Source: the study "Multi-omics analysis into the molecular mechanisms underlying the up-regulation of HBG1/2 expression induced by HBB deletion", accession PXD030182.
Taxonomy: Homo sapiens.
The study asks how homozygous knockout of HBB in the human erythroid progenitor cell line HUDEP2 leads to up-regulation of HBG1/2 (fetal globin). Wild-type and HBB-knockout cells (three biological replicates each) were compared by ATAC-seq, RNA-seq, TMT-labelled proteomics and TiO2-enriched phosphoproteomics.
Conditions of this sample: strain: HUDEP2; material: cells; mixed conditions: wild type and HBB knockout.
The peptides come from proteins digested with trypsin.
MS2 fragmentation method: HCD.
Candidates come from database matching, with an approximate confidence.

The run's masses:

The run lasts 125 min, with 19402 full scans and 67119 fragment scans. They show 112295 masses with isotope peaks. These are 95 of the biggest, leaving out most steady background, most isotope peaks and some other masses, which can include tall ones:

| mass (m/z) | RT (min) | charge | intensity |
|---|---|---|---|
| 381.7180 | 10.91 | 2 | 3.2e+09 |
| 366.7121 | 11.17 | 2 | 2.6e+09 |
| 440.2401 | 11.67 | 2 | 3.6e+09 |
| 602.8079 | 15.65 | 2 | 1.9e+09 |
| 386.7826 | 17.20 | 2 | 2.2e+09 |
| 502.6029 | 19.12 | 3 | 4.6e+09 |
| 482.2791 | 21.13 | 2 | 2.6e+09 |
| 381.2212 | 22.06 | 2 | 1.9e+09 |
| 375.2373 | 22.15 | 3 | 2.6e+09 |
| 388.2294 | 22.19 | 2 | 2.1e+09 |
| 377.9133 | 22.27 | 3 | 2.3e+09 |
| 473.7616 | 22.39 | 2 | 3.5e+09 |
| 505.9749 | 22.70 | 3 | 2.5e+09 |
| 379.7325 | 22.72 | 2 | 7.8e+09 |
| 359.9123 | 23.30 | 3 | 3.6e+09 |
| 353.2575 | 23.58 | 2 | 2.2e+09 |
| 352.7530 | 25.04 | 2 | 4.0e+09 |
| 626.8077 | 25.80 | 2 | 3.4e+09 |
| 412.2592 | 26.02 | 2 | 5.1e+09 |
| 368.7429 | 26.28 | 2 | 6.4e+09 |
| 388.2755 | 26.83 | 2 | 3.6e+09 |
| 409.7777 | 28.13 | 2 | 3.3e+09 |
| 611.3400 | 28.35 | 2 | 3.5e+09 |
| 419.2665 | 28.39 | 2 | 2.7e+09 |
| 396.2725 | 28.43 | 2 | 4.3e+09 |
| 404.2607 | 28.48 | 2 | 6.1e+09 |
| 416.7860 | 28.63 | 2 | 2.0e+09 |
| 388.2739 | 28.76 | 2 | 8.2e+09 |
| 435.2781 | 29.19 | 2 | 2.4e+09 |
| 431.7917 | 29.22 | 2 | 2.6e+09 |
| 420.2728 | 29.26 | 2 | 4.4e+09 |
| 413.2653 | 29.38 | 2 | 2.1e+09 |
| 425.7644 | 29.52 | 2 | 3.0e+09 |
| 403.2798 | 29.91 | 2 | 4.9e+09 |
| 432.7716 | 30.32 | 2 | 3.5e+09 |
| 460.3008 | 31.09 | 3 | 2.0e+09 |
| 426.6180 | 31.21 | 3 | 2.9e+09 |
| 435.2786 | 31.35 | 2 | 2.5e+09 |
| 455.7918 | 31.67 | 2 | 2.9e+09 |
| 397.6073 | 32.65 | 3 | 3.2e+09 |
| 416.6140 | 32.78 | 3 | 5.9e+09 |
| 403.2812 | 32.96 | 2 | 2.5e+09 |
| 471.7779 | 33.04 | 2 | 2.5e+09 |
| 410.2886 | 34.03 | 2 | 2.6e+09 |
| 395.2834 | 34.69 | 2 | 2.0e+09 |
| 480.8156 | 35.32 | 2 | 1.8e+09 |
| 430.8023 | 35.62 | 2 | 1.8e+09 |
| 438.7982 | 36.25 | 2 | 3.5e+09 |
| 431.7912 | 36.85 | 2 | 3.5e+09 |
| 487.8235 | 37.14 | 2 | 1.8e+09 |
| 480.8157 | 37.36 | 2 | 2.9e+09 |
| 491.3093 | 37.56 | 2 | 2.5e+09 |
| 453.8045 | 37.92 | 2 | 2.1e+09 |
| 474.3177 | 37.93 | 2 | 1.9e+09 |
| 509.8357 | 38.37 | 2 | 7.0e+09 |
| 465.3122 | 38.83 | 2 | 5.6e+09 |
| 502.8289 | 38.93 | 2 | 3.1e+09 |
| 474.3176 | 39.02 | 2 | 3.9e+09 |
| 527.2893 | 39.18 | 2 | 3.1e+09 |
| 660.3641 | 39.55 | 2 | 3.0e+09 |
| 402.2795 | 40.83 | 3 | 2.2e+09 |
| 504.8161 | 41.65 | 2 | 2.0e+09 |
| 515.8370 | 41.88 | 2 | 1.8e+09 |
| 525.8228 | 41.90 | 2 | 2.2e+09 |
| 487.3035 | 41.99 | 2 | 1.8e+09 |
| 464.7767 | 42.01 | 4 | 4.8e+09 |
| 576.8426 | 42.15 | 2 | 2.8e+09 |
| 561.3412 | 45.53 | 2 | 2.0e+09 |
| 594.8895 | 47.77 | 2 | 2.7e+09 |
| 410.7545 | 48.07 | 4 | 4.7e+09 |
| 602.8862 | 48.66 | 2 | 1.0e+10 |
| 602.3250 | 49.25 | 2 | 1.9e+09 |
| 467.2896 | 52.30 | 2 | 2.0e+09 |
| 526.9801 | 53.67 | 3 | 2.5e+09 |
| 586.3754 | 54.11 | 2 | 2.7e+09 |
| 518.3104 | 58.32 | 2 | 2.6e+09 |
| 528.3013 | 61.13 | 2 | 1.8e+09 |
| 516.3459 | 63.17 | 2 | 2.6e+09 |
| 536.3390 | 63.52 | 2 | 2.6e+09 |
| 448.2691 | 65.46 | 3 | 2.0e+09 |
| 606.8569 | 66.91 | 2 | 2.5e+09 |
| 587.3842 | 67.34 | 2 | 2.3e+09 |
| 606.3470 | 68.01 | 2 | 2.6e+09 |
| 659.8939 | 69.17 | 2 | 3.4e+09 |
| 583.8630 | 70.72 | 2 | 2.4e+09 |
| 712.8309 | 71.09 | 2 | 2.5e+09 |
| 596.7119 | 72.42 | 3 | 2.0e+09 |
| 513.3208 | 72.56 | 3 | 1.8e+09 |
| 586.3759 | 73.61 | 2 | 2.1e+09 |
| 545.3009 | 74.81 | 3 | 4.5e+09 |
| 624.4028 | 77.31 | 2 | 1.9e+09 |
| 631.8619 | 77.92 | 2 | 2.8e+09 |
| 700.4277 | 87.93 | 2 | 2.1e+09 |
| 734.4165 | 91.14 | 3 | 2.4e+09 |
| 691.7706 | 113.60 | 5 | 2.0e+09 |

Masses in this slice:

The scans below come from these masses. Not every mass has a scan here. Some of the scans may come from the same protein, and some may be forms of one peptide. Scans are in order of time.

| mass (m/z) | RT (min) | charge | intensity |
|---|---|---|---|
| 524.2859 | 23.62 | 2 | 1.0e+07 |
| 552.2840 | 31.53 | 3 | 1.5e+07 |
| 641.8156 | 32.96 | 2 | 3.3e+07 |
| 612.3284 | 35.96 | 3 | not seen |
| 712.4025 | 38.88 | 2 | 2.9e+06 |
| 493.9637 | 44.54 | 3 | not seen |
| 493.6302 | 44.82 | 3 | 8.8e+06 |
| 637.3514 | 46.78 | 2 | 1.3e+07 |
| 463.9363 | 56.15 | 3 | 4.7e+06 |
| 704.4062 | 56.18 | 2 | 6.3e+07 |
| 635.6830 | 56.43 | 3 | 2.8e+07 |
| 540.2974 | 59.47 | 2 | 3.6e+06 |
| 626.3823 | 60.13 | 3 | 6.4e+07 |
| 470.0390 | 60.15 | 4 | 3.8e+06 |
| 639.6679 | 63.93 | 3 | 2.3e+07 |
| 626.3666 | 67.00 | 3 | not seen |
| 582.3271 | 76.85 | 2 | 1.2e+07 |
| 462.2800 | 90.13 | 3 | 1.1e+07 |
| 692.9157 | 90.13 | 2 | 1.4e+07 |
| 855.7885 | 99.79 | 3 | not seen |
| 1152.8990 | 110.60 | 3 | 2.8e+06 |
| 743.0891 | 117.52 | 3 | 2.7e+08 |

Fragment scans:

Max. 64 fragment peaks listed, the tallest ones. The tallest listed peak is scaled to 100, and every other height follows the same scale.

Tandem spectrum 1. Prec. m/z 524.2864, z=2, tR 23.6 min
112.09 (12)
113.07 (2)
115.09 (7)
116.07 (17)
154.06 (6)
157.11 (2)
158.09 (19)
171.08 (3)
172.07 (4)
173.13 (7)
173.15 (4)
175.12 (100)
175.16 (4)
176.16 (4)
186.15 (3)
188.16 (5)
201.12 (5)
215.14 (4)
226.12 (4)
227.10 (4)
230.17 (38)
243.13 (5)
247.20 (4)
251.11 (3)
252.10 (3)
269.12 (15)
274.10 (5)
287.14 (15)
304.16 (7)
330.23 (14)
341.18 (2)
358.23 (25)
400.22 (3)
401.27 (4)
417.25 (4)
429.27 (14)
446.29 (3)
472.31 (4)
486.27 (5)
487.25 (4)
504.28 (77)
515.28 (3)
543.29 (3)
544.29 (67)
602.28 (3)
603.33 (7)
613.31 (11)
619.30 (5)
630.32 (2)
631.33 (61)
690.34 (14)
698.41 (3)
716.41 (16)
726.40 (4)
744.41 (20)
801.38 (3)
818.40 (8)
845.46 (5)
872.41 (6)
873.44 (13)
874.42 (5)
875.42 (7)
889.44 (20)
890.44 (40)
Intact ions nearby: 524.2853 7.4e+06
Plausible peptides:
  (tmt)-QADSLER | almost certain, 99%
Source protein: Nuclear mitotic apparatus protein 1 (NUMA1, Q14980) (or a close relative)
Fragment annotation: 112.09 R-NH3 immonium | 157.11 y1-H2O+ | 158.09 y1-NH3+ | 173.13 internal-SL-CO | 175.12 y1+ | 201.12 internal-SL | 215.14 internal-LE-CO | 230.17 intact tag | 243.13 internal-LE | 274.10 internal-ADS | 287.14 y2-NH3+ | 304.16 y2+ | 330.23 a1+ | 358.23 b1+ | 400.22 y3-NH3+ | 401.27 a2+ | 417.25 y3+ | 429.27 b2+ | 486.27 y4-H2O+ | 487.25 y4-NH3+ | 504.28 y4+ | 515.28 precursor-H2O++ | 544.29 b3+ | 602.28 y5-NH3+ | 603.33 a4+ | 613.31 b4-H2O+ | 619.30 y5+ | 631.33 b4+ | 690.34 y6+ | 716.41 a5+ | 726.40 b5-H2O+ | 744.41 b5+

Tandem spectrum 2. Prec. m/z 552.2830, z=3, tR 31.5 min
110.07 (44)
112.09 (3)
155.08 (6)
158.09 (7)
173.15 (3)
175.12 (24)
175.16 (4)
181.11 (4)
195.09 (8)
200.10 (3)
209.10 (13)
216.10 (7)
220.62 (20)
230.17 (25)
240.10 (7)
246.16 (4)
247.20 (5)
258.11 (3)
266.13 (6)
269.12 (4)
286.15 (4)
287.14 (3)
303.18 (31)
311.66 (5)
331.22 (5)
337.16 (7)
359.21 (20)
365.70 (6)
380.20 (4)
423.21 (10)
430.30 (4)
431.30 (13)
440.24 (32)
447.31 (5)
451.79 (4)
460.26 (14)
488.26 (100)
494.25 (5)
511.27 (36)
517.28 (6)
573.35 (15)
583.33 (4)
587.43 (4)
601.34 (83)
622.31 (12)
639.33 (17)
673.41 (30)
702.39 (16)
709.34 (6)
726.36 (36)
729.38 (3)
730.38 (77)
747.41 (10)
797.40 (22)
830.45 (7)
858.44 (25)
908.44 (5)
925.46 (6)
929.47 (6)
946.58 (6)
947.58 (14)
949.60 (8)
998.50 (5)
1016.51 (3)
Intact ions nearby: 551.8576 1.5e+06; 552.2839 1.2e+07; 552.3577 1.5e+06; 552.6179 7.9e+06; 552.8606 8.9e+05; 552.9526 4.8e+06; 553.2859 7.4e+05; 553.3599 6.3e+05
Plausible peptides:
  (tmt)-EELEQASQAHGAR | almost certain, 99%
Source protein: Nuclear mitotic apparatus protein 1 (NUMA1, Q14980)
Fragment annotation: 110.07 H immonium | 112.09 R-NH3 immonium | 158.09 y1-NH3+ | 175.12 y1+ | 181.11 internal-AH-CO | 195.09 internal-HG | 200.10 internal-QA | 209.10 internal-AH | 216.10 internal-SQ | 220.62 y4++ | 230.17 intact tag | 240.10 internal-EQ-H2O | 246.16 y2+ | 258.11 internal-EQ | 266.13 internal-AHG | 269.12 internal-QAS-H2O | 286.15 y3-NH3+ | 287.14 internal-QAS | 303.18 y3+ | 311.66 y6-NH3++ | 331.22 a1+ | 337.16 internal-QAH | 359.21 b1+ | 423.21 y4-NH3+ | 440.24 y4+ | 460.26 a2+ | 488.26 b2+ | 494.25 y5-NH3+ | 511.27 y5+ | 573.35 a3+ | 583.33 b3-H2O+ | 601.34 b3+ | 622.31 y6-NH3+ | 639.33 y6+ | 702.39 a4+ | 709.34 y7-NH3+ | 726.36 y7+ | 730.38 b4+ | 797.40 y8+ | 830.45 a5+ | 858.44 b5+ | 908.44 y9-NH3+ | 925.46 y9+ | 929.47 b6+ | 998.50 b7-H2O+ | 1016.51 b7+

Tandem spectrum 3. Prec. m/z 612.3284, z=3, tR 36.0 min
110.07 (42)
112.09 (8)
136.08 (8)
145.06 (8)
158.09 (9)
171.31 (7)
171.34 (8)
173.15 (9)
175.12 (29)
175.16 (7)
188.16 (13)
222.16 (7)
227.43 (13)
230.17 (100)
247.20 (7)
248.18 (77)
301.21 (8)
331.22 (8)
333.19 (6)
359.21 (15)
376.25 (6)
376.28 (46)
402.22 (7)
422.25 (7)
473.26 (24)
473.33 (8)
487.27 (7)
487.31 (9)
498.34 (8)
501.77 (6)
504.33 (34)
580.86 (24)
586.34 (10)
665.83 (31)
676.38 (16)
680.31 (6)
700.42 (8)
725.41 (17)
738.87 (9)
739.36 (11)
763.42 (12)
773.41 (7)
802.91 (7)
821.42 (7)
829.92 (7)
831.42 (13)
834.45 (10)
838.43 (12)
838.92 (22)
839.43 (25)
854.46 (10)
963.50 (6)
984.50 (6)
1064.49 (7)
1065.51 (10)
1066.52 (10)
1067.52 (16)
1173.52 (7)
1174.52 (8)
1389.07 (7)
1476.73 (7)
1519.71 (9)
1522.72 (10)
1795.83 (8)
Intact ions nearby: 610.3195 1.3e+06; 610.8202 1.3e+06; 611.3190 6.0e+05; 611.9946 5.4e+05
Plausible peptides:
  (tmt)-ENLREEASGDQK(tmt) at M+1 | almost certain, 99%
Source protein: RE1-silencing transcription factor (REST, Q13127)
Fragment annotation: 112.09 R-NH3 immonium | 230.17 intact tag | 331.22 a1+ | 359.21 b1+ | 376.28 y1+ | 473.26 b2+ | 487.31 y2-NH3+ | 504.33 y2+ | 586.34 b3+ | 665.83 b10++ | 676.38 y4+ | 725.41 b4-NH3+ | 763.42 y5+ | 834.45 y6+ | 854.46 b5-NH3+ | 963.50 y7+

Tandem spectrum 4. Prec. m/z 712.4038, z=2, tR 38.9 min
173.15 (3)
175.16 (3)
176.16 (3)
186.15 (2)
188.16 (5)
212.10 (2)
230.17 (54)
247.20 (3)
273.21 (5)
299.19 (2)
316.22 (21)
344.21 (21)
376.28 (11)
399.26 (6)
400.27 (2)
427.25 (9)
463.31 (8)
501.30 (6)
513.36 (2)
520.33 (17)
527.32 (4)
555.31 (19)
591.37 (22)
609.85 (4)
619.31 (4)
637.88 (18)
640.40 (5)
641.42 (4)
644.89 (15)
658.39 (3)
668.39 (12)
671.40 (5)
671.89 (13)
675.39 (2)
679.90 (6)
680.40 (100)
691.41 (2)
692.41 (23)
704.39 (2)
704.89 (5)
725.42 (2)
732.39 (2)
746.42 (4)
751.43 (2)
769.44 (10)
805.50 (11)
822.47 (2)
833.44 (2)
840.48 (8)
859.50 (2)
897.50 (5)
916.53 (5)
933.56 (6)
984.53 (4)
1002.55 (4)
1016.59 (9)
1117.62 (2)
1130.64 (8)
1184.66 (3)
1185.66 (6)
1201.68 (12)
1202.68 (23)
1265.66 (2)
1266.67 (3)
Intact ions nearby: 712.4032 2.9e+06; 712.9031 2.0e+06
Plausible peptides:
  (tmt)-NM(ox)QLTAGSK(tmt) | almost certain, 99%
Source protein: Pre-mRNA-splicing factor SPF27 (BCAS2, O75934)
Fragment annotation: 230.17 intact tag | 316.22 a1+ | 344.21 b1+ | 376.28 y1+ | 427.25 b2-CH4SO+ | 463.31 y2+ | 520.33 y3+ | 555.31 b3-CH4SO+ | 591.37 y4+ | 619.31 b3+ | 668.39 b4-CH4SO+ | 675.39 y5-NH3+ | 680.40 precursor-CH4SO++ | 692.41 y5+ | 704.39 a4+ | 732.39 b4+ | 769.44 b5-CH4SO+ | 805.50 y6+ | 833.44 b5+ | 840.48 b6-CH4SO+ | 897.50 b7-CH4SO+ | 916.53 y7-NH3+ | 933.56 y7+ | 984.53 b8-CH4SO+ | 1016.59 y8-CH4SO+

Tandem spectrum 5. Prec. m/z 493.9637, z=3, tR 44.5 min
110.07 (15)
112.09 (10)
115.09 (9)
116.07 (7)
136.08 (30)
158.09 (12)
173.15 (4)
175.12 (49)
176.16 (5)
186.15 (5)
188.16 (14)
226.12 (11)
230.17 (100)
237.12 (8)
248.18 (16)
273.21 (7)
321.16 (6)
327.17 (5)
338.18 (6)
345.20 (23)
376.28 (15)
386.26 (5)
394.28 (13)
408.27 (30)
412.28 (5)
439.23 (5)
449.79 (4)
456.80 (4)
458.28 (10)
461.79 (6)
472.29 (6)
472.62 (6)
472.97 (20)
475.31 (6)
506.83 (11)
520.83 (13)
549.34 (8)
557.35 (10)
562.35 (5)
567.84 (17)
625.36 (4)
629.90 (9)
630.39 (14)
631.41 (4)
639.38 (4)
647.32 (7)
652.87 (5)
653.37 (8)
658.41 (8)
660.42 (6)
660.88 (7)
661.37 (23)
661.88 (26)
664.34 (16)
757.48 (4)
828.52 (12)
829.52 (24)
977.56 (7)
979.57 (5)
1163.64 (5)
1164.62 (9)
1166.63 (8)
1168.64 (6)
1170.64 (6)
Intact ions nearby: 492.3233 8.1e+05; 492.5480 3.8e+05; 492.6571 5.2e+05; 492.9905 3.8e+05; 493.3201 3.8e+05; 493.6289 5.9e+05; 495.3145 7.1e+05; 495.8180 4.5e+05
Plausible peptides:
  (tmt)-DLK(tmt)PQTYR at M+1 | almost certain, 99%
Source protein: Integrator complex subunit 6-like (INTS6L, Q5JSJ4)
Fragment annotation: 112.09 R-NH3 immonium | 136.08 Y immonium | 158.09 y1-NH3+ | 175.12 y1+ | 230.17 intact tag | 321.16 y2-NH3+ | 327.17 internal-PQT | 338.18 y2+ | 345.20 b1+ | 408.27 b3++ | 439.23 y3+ | 456.80 b4++ | 458.28 b2+ | 520.83 b5++ | 562.35 b6-H2O++ | 567.84 y7++ | 647.32 y5-NH3+ | 664.34 y5+

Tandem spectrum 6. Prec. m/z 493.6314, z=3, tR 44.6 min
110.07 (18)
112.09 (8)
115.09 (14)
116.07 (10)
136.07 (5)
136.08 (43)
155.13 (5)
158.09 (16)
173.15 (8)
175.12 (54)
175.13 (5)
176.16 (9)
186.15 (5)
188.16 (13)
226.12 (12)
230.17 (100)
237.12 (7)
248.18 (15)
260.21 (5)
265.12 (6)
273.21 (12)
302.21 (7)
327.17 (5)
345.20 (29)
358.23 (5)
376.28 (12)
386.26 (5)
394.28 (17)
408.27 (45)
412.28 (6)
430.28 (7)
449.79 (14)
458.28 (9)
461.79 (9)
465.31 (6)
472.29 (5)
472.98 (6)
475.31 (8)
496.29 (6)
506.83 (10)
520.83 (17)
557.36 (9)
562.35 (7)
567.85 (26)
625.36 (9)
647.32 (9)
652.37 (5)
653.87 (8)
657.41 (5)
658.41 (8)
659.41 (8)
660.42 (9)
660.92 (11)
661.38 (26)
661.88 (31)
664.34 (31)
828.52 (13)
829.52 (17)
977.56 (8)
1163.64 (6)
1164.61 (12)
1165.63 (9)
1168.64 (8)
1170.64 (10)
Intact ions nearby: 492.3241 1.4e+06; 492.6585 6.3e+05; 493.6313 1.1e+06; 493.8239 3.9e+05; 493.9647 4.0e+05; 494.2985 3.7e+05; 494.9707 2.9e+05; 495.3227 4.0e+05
Plausible peptides:
  (tmt)-DLK(tmt)PQTYR | about even, 60%
Source protein: Integrator complex subunit 6-like (INTS6L, Q5JSJ4), if the peptide is right
Fragment annotation: 112.09 R-NH3 immonium | 136.08 Y immonium | 158.09 y1-NH3+ | 175.12 y1+ | 230.17 intact tag | 327.17 internal-PQT | 345.20 b1+ | 408.27 b3++ | 430.28 a2+ | 458.28 b2+ | 520.83 b5++ | 562.35 b6-H2O++ | 567.85 y7++ | 647.32 y5-NH3+ | 664.34 y5+

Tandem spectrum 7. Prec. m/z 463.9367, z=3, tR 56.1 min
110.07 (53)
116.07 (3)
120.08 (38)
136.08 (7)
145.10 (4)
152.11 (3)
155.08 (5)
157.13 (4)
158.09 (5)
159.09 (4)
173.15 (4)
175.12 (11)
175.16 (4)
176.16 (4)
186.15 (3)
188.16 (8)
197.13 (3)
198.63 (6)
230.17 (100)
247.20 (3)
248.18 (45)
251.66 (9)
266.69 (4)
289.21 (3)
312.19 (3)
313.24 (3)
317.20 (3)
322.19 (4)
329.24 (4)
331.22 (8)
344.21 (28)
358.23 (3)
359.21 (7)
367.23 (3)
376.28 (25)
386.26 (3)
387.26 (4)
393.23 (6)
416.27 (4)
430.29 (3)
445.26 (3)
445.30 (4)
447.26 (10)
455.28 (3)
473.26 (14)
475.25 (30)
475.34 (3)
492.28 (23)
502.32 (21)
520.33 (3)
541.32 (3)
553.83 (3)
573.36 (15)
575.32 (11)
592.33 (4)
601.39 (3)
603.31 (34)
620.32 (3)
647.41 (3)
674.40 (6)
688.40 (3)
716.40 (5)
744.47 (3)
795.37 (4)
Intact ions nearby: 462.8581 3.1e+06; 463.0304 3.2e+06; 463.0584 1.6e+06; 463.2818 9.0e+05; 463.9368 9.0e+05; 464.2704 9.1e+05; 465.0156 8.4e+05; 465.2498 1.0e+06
Plausible peptides:
  (tmt)-NMQLTAGS(-h2o)K(tmt) | highly likely, 90%
Source protein: Pre-mRNA-splicing factor SPF27 (BCAS2, O75934)
Fragment annotation: 230.17 intact tag | 251.66 y3++ | 344.21 b1+ | 376.28 y1+ | 445.30 y2+ | 447.26 a2+ | 475.25 b2+ | 502.32 y3+ | 573.36 y4+ | 575.32 a3+ | 603.31 b3+ | 674.40 y5+ | 688.40 a4+ | 716.40 b4+

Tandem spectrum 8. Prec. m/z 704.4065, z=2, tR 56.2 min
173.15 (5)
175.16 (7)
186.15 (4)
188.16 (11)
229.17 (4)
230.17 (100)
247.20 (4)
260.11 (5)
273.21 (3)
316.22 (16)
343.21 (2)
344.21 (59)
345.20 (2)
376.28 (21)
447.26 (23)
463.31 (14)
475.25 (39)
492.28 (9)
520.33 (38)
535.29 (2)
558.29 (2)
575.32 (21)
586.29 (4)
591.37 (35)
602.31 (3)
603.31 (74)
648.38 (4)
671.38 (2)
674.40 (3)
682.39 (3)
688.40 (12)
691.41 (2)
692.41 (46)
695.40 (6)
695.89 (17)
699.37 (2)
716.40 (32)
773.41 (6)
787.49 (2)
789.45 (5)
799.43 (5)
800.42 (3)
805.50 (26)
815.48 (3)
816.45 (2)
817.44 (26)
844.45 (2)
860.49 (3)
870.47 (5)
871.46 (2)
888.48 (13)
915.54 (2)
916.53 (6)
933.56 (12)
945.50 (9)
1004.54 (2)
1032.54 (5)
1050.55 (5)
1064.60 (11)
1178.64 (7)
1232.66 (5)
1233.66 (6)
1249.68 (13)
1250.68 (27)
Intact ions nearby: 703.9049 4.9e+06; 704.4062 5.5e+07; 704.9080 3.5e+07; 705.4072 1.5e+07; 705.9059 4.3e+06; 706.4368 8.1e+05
Relative to scan 4, the neutral mass is about 15.99 Da lighter. Recurring here: that scan's b1+, y1+, y2+, y3+, y4+, y5+, y6+ and y7+. Moved by the same mass: that scan's b3+ to 603.31, b4+ to 716.40, b5+ to 817.44.
Plausible peptides:
  (tmt)-NMQLTAGSK(tmt) | almost certain, 99%
Source protein: Pre-mRNA-splicing factor SPF27 (BCAS2, O75934)
Fragment annotation: 230.17 intact tag | 260.11 internal-MQ | 316.22 a1+ | 344.21 b1+ | 376.28 y1+ | 447.26 a2+ | 463.31 y2+ | 475.25 b2+ | 520.33 y3+ | 575.32 a3+ | 586.29 b3-NH3+ | 591.37 y4+ | 603.31 b3+ | 674.40 y5-H2O+ | 688.40 a4+ | 692.41 y5+ | 695.40 precursor-H2O++ | 695.89 precursor-NH3++ | 699.37 b4-NH3+ | 716.40 b4+ | 787.49 y6-H2O+ | 789.45 a5+ | 799.43 b5-H2O+ | 800.42 b5-NH3+ | 805.50 y6+ | 817.44 b5+ | 860.49 a6+ | 870.47 b6-H2O+ | 871.46 b6-NH3+ | 888.48 b6+ | 915.54 y7-H2O+ | 916.53 y7-NH3+ | 933.56 y7+ | 945.50 b7+ | 1004.54 a8+ | 1032.54 b8+ | 1064.60 y8+

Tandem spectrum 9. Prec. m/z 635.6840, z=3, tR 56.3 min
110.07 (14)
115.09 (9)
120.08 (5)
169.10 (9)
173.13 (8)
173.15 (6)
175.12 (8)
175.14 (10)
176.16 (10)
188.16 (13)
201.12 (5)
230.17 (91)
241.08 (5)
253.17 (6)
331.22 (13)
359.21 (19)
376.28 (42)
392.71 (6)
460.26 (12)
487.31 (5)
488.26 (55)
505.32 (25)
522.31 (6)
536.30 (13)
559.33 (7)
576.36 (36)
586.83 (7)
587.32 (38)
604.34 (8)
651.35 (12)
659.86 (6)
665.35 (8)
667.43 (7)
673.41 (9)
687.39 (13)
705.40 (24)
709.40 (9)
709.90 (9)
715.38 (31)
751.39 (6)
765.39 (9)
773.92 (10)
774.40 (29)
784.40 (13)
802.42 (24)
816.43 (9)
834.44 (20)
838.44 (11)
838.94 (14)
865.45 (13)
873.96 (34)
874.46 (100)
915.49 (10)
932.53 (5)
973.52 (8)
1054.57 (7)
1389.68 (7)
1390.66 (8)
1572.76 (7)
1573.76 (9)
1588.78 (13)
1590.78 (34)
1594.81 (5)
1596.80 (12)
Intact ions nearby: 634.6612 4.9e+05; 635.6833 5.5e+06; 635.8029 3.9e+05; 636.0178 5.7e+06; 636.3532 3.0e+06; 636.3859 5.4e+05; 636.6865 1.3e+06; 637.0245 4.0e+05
Plausible peptides:
  (tmt)-EEVQSLREEAEK(tmt) | almost certain, 99%
Source protein: Nuclear mitotic apparatus protein 1 (NUMA1, Q14980)
Fragment annotation: 173.13 internal-SL-CO | 201.12 internal-SL | 230.17 intact tag | 253.17 y2++ | 331.22 a1+ | 359.21 b1+ | 376.28 y1+ | 460.26 a2+ | 487.31 y2-H2O+ | 488.26 b2+ | 505.32 y2+ | 536.30 b7++ | 559.33 a3+ | 576.36 y3+ | 586.83 y8-H2O++ | 587.32 b3+ | 651.35 y9-NH3++ | 659.86 y9++ | 665.35 b9++ | 687.39 y4-H2O+ | 705.40 y4+ | 709.40 y10++ | 709.90 y10++ 13C | 715.38 b4+ | 765.39 b11++ | 773.92 y11++ | 784.40 b5-H2O+ | 802.42 b5+ | 816.43 y5-H2O+ | 834.44 y5+ | 915.49 b6+ | 973.52 y6-NH3+ | 1054.57 b7-NH3+

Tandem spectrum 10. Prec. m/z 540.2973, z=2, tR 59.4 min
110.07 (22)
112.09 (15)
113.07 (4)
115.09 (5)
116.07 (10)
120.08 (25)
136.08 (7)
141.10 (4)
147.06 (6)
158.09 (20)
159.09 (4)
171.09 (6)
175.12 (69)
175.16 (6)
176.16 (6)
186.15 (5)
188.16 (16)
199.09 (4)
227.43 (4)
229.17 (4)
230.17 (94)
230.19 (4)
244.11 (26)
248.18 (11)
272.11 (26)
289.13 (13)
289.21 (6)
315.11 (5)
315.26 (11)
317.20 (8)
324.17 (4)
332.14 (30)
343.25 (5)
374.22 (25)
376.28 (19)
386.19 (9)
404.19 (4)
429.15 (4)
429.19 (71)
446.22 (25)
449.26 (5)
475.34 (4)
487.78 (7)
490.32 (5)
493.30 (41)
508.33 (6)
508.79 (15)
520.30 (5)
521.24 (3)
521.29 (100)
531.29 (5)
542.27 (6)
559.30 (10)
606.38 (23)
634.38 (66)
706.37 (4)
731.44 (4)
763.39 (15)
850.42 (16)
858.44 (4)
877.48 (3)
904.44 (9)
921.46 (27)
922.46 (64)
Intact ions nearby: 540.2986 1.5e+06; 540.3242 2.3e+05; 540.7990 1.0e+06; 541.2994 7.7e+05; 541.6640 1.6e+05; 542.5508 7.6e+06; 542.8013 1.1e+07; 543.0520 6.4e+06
Plausible peptides:
  [+229.1629]-SGFLPC[+71.0371]R | highly likely, 90%
Source protein: Broad substrate specificity ATP-binding cassette transporter ABCG2 (ABCG2, Q9UNQ0)
Fragment annotation: 112.09 R-NH3 immonium | 120.08 F immonium | 158.09 y1-NH3+ | 175.12 y1+ | 230.17 intact tag | 244.11 internal-PC[+71.0371]-CO | 272.11 internal-PC[+71.0371] | 289.21 a1+ | 317.20 b1+ | 332.14 y2-NH3+ | 374.22 b2+ | 429.19 y3-NH3+ | 446.22 y3+ | 493.30 a3+ | 521.29 b3+ | 531.29 precursor-H2O++ | 542.27 y4-NH3+ | 559.30 y4+ | 606.38 a4+ | 634.38 b4+ | 706.37 y5+ | 763.39 y6+

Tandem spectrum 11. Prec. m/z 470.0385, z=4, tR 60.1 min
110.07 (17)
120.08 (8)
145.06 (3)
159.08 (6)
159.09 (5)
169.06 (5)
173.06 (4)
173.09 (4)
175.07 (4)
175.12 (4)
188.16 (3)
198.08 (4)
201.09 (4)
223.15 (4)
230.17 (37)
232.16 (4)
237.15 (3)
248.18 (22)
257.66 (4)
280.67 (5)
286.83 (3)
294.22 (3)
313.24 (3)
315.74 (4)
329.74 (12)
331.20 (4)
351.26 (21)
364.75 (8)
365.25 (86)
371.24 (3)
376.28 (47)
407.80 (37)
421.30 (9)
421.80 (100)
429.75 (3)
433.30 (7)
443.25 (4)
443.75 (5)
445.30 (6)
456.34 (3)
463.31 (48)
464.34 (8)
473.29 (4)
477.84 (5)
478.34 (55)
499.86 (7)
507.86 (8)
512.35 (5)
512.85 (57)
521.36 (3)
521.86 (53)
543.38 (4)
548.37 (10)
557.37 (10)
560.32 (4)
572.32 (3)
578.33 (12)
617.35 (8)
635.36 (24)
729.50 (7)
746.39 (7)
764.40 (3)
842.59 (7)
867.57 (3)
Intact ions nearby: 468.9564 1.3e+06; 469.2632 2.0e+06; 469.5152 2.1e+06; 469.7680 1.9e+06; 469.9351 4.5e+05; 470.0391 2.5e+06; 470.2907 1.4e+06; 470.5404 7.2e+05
Plausible peptides:
  (tmt)-K(tmt)AAIISAEGDSK(tmt) | almost certain, 99%
Source protein: Prohibitin 1 (PHB1, P35232)
Fragment annotation: 145.06 internal-GD-CO | 159.08 internal-SA | 173.06 internal-GD | 173.09 internal-AE-CO | 201.09 internal-AE | 223.15 y2-H2O++ | 230.17 intact tag | 232.16 y2++ | 280.67 y3-H2O++ | 294.22 b1++ | 329.74 b2++ | 365.25 b3++ | 376.28 y1+ | 421.80 b4++ | 445.30 y2-H2O+ | 463.31 y2+ | 478.34 b5++ | 512.85 b6-H2O++ | 521.86 b6++ | 548.37 b7-H2O++ | 557.37 b7++ | 560.32 y3-H2O+ | 578.33 y3+ | 617.35 y4-H2O+ | 635.36 y4+ | 729.50 b3+ | 746.39 y5-H2O+ | 764.40 y5+ | 842.59 b4+

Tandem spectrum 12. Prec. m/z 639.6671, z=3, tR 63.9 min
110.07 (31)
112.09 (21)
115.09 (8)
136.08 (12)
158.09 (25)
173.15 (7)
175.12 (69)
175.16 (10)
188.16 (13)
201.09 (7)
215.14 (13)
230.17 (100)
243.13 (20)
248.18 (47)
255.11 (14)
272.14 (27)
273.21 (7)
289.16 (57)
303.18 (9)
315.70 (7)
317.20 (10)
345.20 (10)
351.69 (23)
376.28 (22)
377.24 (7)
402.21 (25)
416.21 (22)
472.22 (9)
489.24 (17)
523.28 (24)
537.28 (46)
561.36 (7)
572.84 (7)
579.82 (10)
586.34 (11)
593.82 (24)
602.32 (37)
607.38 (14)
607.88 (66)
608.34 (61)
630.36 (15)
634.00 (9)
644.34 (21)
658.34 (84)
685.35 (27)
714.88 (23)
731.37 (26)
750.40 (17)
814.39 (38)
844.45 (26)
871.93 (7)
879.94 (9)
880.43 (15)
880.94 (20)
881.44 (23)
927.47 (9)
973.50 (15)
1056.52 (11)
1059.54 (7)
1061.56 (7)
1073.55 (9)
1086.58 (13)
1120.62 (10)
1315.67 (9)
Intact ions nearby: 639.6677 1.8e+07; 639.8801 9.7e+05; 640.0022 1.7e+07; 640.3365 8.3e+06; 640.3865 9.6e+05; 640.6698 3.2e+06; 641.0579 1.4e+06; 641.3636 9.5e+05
Plausible peptides:
  (tmt)-SNRDELELELAENR | almost certain, 99%
Source protein: Nuclear mitotic apparatus protein 1 (NUMA1, Q14980)
Fragment annotation: 112.09 R-NH3 immonium | 158.09 y1-NH3+ | 175.12 y1+ | 201.09 internal-AE | 215.14 internal-EL-CO | 230.17 intact tag | 243.13 internal-EL | 272.14 y2-NH3+ | 289.16 y2+ | 317.20 b1+ | 351.69 b4++ | 416.21 b5++ | 472.22 y4-NH3+ | 489.24 y4+ | 537.28 b7++ | 593.82 b8++ | 602.32 y5+ | 634.00 precursor-NH3+++ | 658.34 b9++ | 685.35 b4-NH3+ | 714.88 b10++ | 731.37 y6+ | 750.40 b11++ | 814.39 b5-NH3+ | 844.45 y7+ | 927.47 b6-NH3+ | 973.50 y8+ | 1056.52 b7-NH3+ | 1073.55 b7+ | 1086.58 y9+ | 1315.67 b9+

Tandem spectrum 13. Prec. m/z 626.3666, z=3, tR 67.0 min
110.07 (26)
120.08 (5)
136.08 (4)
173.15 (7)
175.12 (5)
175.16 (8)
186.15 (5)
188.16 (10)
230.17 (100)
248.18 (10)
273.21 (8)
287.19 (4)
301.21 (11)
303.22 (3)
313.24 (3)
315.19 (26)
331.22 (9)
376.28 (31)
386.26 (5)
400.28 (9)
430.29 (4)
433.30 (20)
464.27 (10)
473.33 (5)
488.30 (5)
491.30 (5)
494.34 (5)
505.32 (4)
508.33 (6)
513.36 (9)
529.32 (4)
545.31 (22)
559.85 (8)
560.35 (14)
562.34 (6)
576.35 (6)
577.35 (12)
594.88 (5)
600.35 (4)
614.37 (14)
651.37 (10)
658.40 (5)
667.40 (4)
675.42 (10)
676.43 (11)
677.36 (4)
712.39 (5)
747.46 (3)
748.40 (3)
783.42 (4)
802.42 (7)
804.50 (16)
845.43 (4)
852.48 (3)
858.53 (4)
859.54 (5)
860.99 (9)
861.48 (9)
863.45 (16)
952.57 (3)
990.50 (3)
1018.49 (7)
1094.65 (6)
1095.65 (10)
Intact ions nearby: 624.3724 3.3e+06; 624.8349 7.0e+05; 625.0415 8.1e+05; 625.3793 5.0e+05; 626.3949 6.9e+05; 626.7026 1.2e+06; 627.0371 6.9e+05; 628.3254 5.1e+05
Plausible peptides: unassigned

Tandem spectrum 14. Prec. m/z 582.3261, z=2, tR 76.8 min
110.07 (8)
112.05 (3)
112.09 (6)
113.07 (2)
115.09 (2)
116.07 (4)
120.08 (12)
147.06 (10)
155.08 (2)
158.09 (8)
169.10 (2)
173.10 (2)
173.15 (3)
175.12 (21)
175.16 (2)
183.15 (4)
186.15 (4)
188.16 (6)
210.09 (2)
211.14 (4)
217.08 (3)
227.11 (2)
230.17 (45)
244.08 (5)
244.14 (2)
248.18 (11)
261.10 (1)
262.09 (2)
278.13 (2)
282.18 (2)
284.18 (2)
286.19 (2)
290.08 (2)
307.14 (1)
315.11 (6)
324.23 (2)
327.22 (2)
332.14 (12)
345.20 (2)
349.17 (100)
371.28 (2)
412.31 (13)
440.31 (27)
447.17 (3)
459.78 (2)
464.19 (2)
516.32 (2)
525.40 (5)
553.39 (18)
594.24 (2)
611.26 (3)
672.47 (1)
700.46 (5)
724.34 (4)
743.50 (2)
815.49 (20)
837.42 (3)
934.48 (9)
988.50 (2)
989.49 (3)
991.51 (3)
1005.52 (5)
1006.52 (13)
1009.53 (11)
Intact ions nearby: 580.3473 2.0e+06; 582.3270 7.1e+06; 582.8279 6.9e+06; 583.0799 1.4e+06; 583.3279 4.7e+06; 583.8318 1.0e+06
Plausible peptides:
  [+229.1629]-PIIFDC[+71.0371]R | highly likely, 90%
Source protein: Prohibitin 1 (PHB1, P35232)
Fragment annotation: 112.09 R-NH3 immonium | 120.08 F immonium | 158.09 y1-NH3+ | 175.12 y1+ | 230.17 intact tag | 262.09 internal-DC[+71.0371]-CO | 290.08 internal-DC[+71.0371] | 327.22 b1+ | 332.14 y2-NH3+ | 349.17 y2+ | 412.31 a2+ | 440.31 b2+ | 447.17 y3-NH3+ | 464.19 y3+ | 525.40 a3+ | 553.39 b3+ | 594.24 y4-NH3+ | 611.26 y4+ | 672.47 a4+ | 700.46 b4+ | 724.34 y5+ | 815.49 b5+ | 837.42 y6+

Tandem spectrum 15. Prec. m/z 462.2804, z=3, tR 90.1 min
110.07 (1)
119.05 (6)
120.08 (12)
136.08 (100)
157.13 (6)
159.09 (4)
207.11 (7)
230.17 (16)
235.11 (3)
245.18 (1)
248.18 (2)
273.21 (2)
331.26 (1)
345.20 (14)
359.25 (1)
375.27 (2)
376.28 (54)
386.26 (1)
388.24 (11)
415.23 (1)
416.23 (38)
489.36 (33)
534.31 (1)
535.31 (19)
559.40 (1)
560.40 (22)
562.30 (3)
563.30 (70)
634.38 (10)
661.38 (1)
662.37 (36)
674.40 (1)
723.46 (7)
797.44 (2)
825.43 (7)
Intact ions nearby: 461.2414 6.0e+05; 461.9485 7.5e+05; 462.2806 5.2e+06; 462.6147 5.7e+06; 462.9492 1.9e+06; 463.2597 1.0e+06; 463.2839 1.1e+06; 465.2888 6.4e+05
Plausible peptides:
  (tmt)-DAFVYAIK(tmt) | almost certain, 99%
Source protein: Transmembrane 9 superfamily member 3 (TM9SF3, Q9HD45)
Fragment annotation: 120.08 F immonium | 136.08 Y immonium | 207.11 internal-YA-CO | 230.17 intact tag | 235.11 internal-YA | 245.18 y2++ | 345.20 b1+ | 359.25 y1-NH3+ | 376.28 y1+ | 388.24 a2+ | 416.23 b2+ | 489.36 y2+ | 535.31 a3+ | 560.40 y3+ | 563.30 b3+ | 634.38 a4+ | 662.37 b4+ | 723.46 y4+ | 797.44 a5+ | 825.43 b5+

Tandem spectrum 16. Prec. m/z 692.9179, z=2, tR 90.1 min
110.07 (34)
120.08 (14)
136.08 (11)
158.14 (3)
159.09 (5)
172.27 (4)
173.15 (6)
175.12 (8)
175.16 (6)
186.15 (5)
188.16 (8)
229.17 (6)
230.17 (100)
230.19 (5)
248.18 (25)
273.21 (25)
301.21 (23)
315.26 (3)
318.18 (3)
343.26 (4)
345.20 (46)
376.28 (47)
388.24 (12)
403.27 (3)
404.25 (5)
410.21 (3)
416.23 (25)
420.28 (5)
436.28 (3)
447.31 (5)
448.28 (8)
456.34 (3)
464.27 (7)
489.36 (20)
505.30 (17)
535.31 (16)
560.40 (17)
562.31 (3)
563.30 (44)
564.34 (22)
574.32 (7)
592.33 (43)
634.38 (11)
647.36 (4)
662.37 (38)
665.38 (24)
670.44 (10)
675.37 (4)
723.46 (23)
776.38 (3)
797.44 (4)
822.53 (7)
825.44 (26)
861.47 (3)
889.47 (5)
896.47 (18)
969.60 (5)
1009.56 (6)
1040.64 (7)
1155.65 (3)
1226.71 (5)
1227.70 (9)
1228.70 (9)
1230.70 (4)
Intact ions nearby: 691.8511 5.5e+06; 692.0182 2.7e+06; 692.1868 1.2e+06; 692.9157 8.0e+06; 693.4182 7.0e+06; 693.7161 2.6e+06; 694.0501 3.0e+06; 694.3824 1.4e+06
Same neutral mass as scan 15, at another charge and at about the same time. Recurring here: scan 15's b2+, b3+, b4+, b5+, y1+, y2+, y3+ and y4+.
Plausible peptides:
  (tmt)-DAFVYAIK(tmt) | almost certain, 99%
Source protein: Transmembrane 9 superfamily member 3 (TM9SF3, Q9HD45)
Fragment annotation: 120.08 F immonium | 136.08 Y immonium | 230.17 intact tag | 318.18 internal-AFV | 345.20 b1+ | 376.28 y1+ | 388.24 a2+ | 410.21 internal-FVY | 416.23 b2+ | 489.36 y2+ | 535.31 a3+ | 560.40 y3+ | 563.30 b3+ | 634.38 a4+ | 662.37 b4+ | 723.46 y4+ | 797.44 a5+ | 822.53 y5+ | 825.44 b5+ | 896.47 b6+ | 969.60 y6+ | 1009.56 b7+ | 1040.64 y7+

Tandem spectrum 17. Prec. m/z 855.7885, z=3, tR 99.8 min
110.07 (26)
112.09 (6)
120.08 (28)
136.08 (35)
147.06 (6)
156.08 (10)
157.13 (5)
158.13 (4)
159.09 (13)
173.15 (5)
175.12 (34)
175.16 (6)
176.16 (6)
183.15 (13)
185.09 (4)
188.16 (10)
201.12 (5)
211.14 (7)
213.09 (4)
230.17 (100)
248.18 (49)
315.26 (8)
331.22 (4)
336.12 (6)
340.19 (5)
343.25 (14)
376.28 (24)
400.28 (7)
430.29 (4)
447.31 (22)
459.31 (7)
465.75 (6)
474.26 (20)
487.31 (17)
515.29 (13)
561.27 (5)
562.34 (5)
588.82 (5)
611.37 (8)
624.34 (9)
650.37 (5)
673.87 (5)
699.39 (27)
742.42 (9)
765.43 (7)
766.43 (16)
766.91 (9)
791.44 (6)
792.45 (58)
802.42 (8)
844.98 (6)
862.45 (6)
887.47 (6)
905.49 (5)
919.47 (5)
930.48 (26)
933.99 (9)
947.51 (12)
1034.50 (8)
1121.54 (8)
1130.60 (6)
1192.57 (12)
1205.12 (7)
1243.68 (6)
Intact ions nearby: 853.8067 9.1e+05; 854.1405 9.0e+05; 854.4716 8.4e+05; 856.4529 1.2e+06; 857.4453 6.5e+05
Plausible peptides:
  (tmt)-LGSPDYGN(deam)SALLSLPGYRPTTR | almost certain, 99%
Source protein: Nuclear mitotic apparatus protein 1 (NUMA1, Q14980)
Fragment annotation: 112.09 R-NH3 immonium | 136.08 Y immonium | 175.12 y1+ | 230.17 intact tag | 315.26 a1+ | 336.12 internal-DYG | 343.25 b1+ | 400.28 b2+ | 459.31 a3+ | 465.75 y8-NH3++ | 474.26 y4+ | 487.31 b3+ | 699.39 b5+ | 766.43 y14++ | 862.45 b6+ | 919.47 b7+ | 930.48 y8-NH3+ | 933.99 y17++ | 947.51 y8+ | 1034.50 b8+ | 1121.54 b9+ | 1130.60 y10-NH3+ | 1192.57 b10+ | 1243.68 y11-NH3+

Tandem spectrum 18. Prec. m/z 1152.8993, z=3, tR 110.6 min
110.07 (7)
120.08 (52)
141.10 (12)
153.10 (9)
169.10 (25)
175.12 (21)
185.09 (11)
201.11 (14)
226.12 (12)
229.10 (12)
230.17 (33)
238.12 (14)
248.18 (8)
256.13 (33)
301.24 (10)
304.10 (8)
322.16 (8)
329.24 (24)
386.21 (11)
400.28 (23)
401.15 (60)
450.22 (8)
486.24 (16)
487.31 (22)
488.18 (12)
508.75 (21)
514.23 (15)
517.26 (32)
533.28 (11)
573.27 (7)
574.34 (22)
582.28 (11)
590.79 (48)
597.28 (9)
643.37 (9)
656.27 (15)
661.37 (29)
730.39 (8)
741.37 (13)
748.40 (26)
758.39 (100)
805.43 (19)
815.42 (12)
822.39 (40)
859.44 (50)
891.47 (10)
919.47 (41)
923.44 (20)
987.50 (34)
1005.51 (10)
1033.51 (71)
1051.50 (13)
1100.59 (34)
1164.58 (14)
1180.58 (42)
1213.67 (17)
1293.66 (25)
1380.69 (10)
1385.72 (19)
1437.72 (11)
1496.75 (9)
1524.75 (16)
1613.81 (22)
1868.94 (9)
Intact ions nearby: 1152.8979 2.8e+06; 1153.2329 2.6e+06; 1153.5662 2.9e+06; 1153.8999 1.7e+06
Plausible peptides:
  (tmt)-VASSSSGNNFLSGSPASPMGDILQTPQFQM(ox)R | almost certain, 99%
Source protein: Nuclear mitotic apparatus protein 1 (NUMA1, Q14980)
Fragment annotation: 120.08 F immonium | 141.10 internal-PA-CO | 169.10 internal-PA | 175.12 y1+ | 185.09 internal-SP | 201.11 internal-PM-CO | 226.12 internal-PQ | 229.10 internal-PM | 230.17 intact tag | 238.12 internal-SPA-H2O | 256.13 internal-SPA | 301.24 a1+ | 304.10 internal-MGD | 322.16 y2+ | 329.24 b1+ | 386.21 y3-CH4SO+ | 400.28 b2+ | 401.15 internal-PMGD | 450.22 y3+ | 487.31 b3+ | 514.23 internal-PMGDI | 533.28 y4-CH4SO+ | 574.34 b4+ | 597.28 y4+ | 643.37 b5-H2O+ | 661.37 b5+ | 730.39 b6-H2O+ | 748.40 b6+ | 758.39 y6-CH4SO+ | 805.43 b7+ | 822.39 y6+ | 859.44 y7-CH4SO+ | 891.47 a8+ | 919.47 b8+ | 923.44 y7+ | 987.50 y8-CH4SO+ | 1005.51 a9+ | 1033.51 b9+ | 1051.50 y8+ | 1100.59 y9-CH4SO+ | 1164.58 y9+ | 1180.58 b10+ | 1213.67 y10-CH4SO+ | 1293.66 b11+ | 1380.69 b12+ | 1385.72 y12-CH4SO+ | 1437.72 b13+ | 1496.75 a14+ | 1524.75 b14+ | 1613.81 y14-CH4SO+ | 1868.94 y17-CH4SO+

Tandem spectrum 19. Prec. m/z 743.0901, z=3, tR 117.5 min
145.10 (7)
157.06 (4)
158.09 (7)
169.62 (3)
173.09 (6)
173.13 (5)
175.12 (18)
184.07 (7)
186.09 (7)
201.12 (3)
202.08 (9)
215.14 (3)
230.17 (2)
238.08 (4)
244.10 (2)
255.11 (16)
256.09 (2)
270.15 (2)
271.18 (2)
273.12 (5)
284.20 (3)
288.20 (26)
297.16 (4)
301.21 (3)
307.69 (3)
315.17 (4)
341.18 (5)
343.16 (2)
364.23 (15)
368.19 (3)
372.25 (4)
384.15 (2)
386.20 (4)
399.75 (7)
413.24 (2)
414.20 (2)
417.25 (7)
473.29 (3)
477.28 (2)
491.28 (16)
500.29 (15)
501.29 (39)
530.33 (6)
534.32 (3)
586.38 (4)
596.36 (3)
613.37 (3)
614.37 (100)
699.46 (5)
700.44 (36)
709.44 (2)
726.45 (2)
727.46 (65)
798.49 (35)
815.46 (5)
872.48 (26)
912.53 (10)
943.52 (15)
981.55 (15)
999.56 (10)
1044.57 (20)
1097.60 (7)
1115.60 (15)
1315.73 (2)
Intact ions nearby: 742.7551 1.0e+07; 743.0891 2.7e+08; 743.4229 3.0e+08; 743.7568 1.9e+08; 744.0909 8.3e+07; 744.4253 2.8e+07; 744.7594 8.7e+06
Plausible peptides:
  (tmt)-AAELIANSLATAGDGLIELR | almost certain, 99%
Source protein: Prohibitin 1 (PHB1, P35232)
Fragment annotation: 145.10 internal-AT-CO | 158.09 y1-NH3+ | 173.09 internal-AT | 173.13 internal-SL-CO | 175.12 y1+ | 184.07 internal-NS-H2O | 186.09 internal-AN | 201.12 internal-SL | 202.08 internal-NS | 230.17 intact tag | 244.10 internal-AGD | 255.11 internal-ANS-H2O | 271.18 y2-NH3+ | 273.12 internal-ANS | 284.20 internal-GLI | 288.20 y2+ | 297.16 internal-NSL-H2O | 301.21 b1+ | 315.17 internal-NSL | 343.16 internal-GDGL | 372.25 b2+ | 386.20 internal-IANS | 413.24 internal-GLIE | 417.25 y3+ | 473.29 a3+ | 501.29 b3+ | 530.33 y4+ | 586.38 a4+ | 596.36 b4-H2O+ | 614.37 b4+ | 699.46 a5+ | 700.44 y6+ | 709.44 b5-H2O+ | 727.46 b5+ | 798.49 b6+ | 815.46 y7+ | 872.48 y8+ | 912.53 b7+ | 943.52 y9+ | 981.55 b8-H2O+ | 999.56 b8+ | 1044.57 y10+ | 1097.60 y11-H2O+ | 1115.60 y11+ | 1315.73 y13+

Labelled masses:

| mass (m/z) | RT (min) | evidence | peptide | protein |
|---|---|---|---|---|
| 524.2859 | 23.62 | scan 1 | (tmt)-QADSLER | NUMA1 (or a close relative) |
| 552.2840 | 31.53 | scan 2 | (tmt)-EELEQASQAHGAR | NUMA1 |
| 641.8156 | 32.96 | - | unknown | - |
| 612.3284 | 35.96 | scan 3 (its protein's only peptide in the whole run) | (tmt)-ENLREEASGDQK(tmt) at M+1 | REST (rests on one peptide) |
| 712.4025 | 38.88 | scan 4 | (tmt)-NM(ox)QLTAGSK(tmt) | BCAS2 |
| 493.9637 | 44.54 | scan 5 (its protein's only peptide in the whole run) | (tmt)-DLK(tmt)PQTYR at M+1 | INTS6L (rests on one peptide) |
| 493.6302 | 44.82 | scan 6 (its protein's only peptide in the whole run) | (tmt)-DLK(tmt)PQTYR (uncertain) | INTS6L, if the peptide is right (rests on one peptide) |
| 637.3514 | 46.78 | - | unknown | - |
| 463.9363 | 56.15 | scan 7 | (tmt)-NMQLTAGS(-h2o)K(tmt) | BCAS2 |
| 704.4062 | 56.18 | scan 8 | (tmt)-NMQLTAGSK(tmt) | BCAS2 |
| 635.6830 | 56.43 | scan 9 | (tmt)-EEVQSLREEAEK(tmt) | NUMA1 |
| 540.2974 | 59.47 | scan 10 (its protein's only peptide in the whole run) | [+229.1629]-SGFLPC[+71.0371]R | ABCG2 (rests on one peptide) |
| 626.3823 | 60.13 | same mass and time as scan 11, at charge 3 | (tmt)-K(tmt)AAIISAEGDSK(tmt) | PHB1 |
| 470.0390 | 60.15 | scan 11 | (tmt)-K(tmt)AAIISAEGDSK(tmt) | PHB1 |
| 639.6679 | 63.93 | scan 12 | (tmt)-SNRDELELELAENR | NUMA1 |
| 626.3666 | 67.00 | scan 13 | unknown | - |
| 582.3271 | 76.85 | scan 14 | [+229.1629]-PIIFDC[+71.0371]R | PHB1 |
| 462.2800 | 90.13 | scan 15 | (tmt)-DAFVYAIK(tmt) | TM9SF3 |
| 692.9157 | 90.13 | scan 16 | (tmt)-DAFVYAIK(tmt) | TM9SF3 |
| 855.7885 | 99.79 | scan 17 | (tmt)-LGSPDYGN(deam)SALLSLPGYRPTTR | NUMA1 |
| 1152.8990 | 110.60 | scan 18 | (tmt)-VASSSSGNNFLSGSPASPMGDILQTPQFQM(ox)R | NUMA1 |
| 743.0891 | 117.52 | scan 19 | (tmt)-AAELIANSLATAGDGLIELR | PHB1 |

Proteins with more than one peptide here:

- Scans 1, 2, 9, 12, 17 and 18: 6 peptides of Nuclear mitotic apparatus protein 1 (NUMA1, Q14980). These scans cover residues 187-217, 228-241, 483-495, 1142-1148, 1292-1303 and 1860-1881 of its 2115 residues. 1 of the peptides could also come from a close relative.
- Scans 11, 14 and 19: 3 peptides of Prohibitin 1 (PHB1, P35232). These scans cover residues 64-70 and 208-239 of its 272 residues.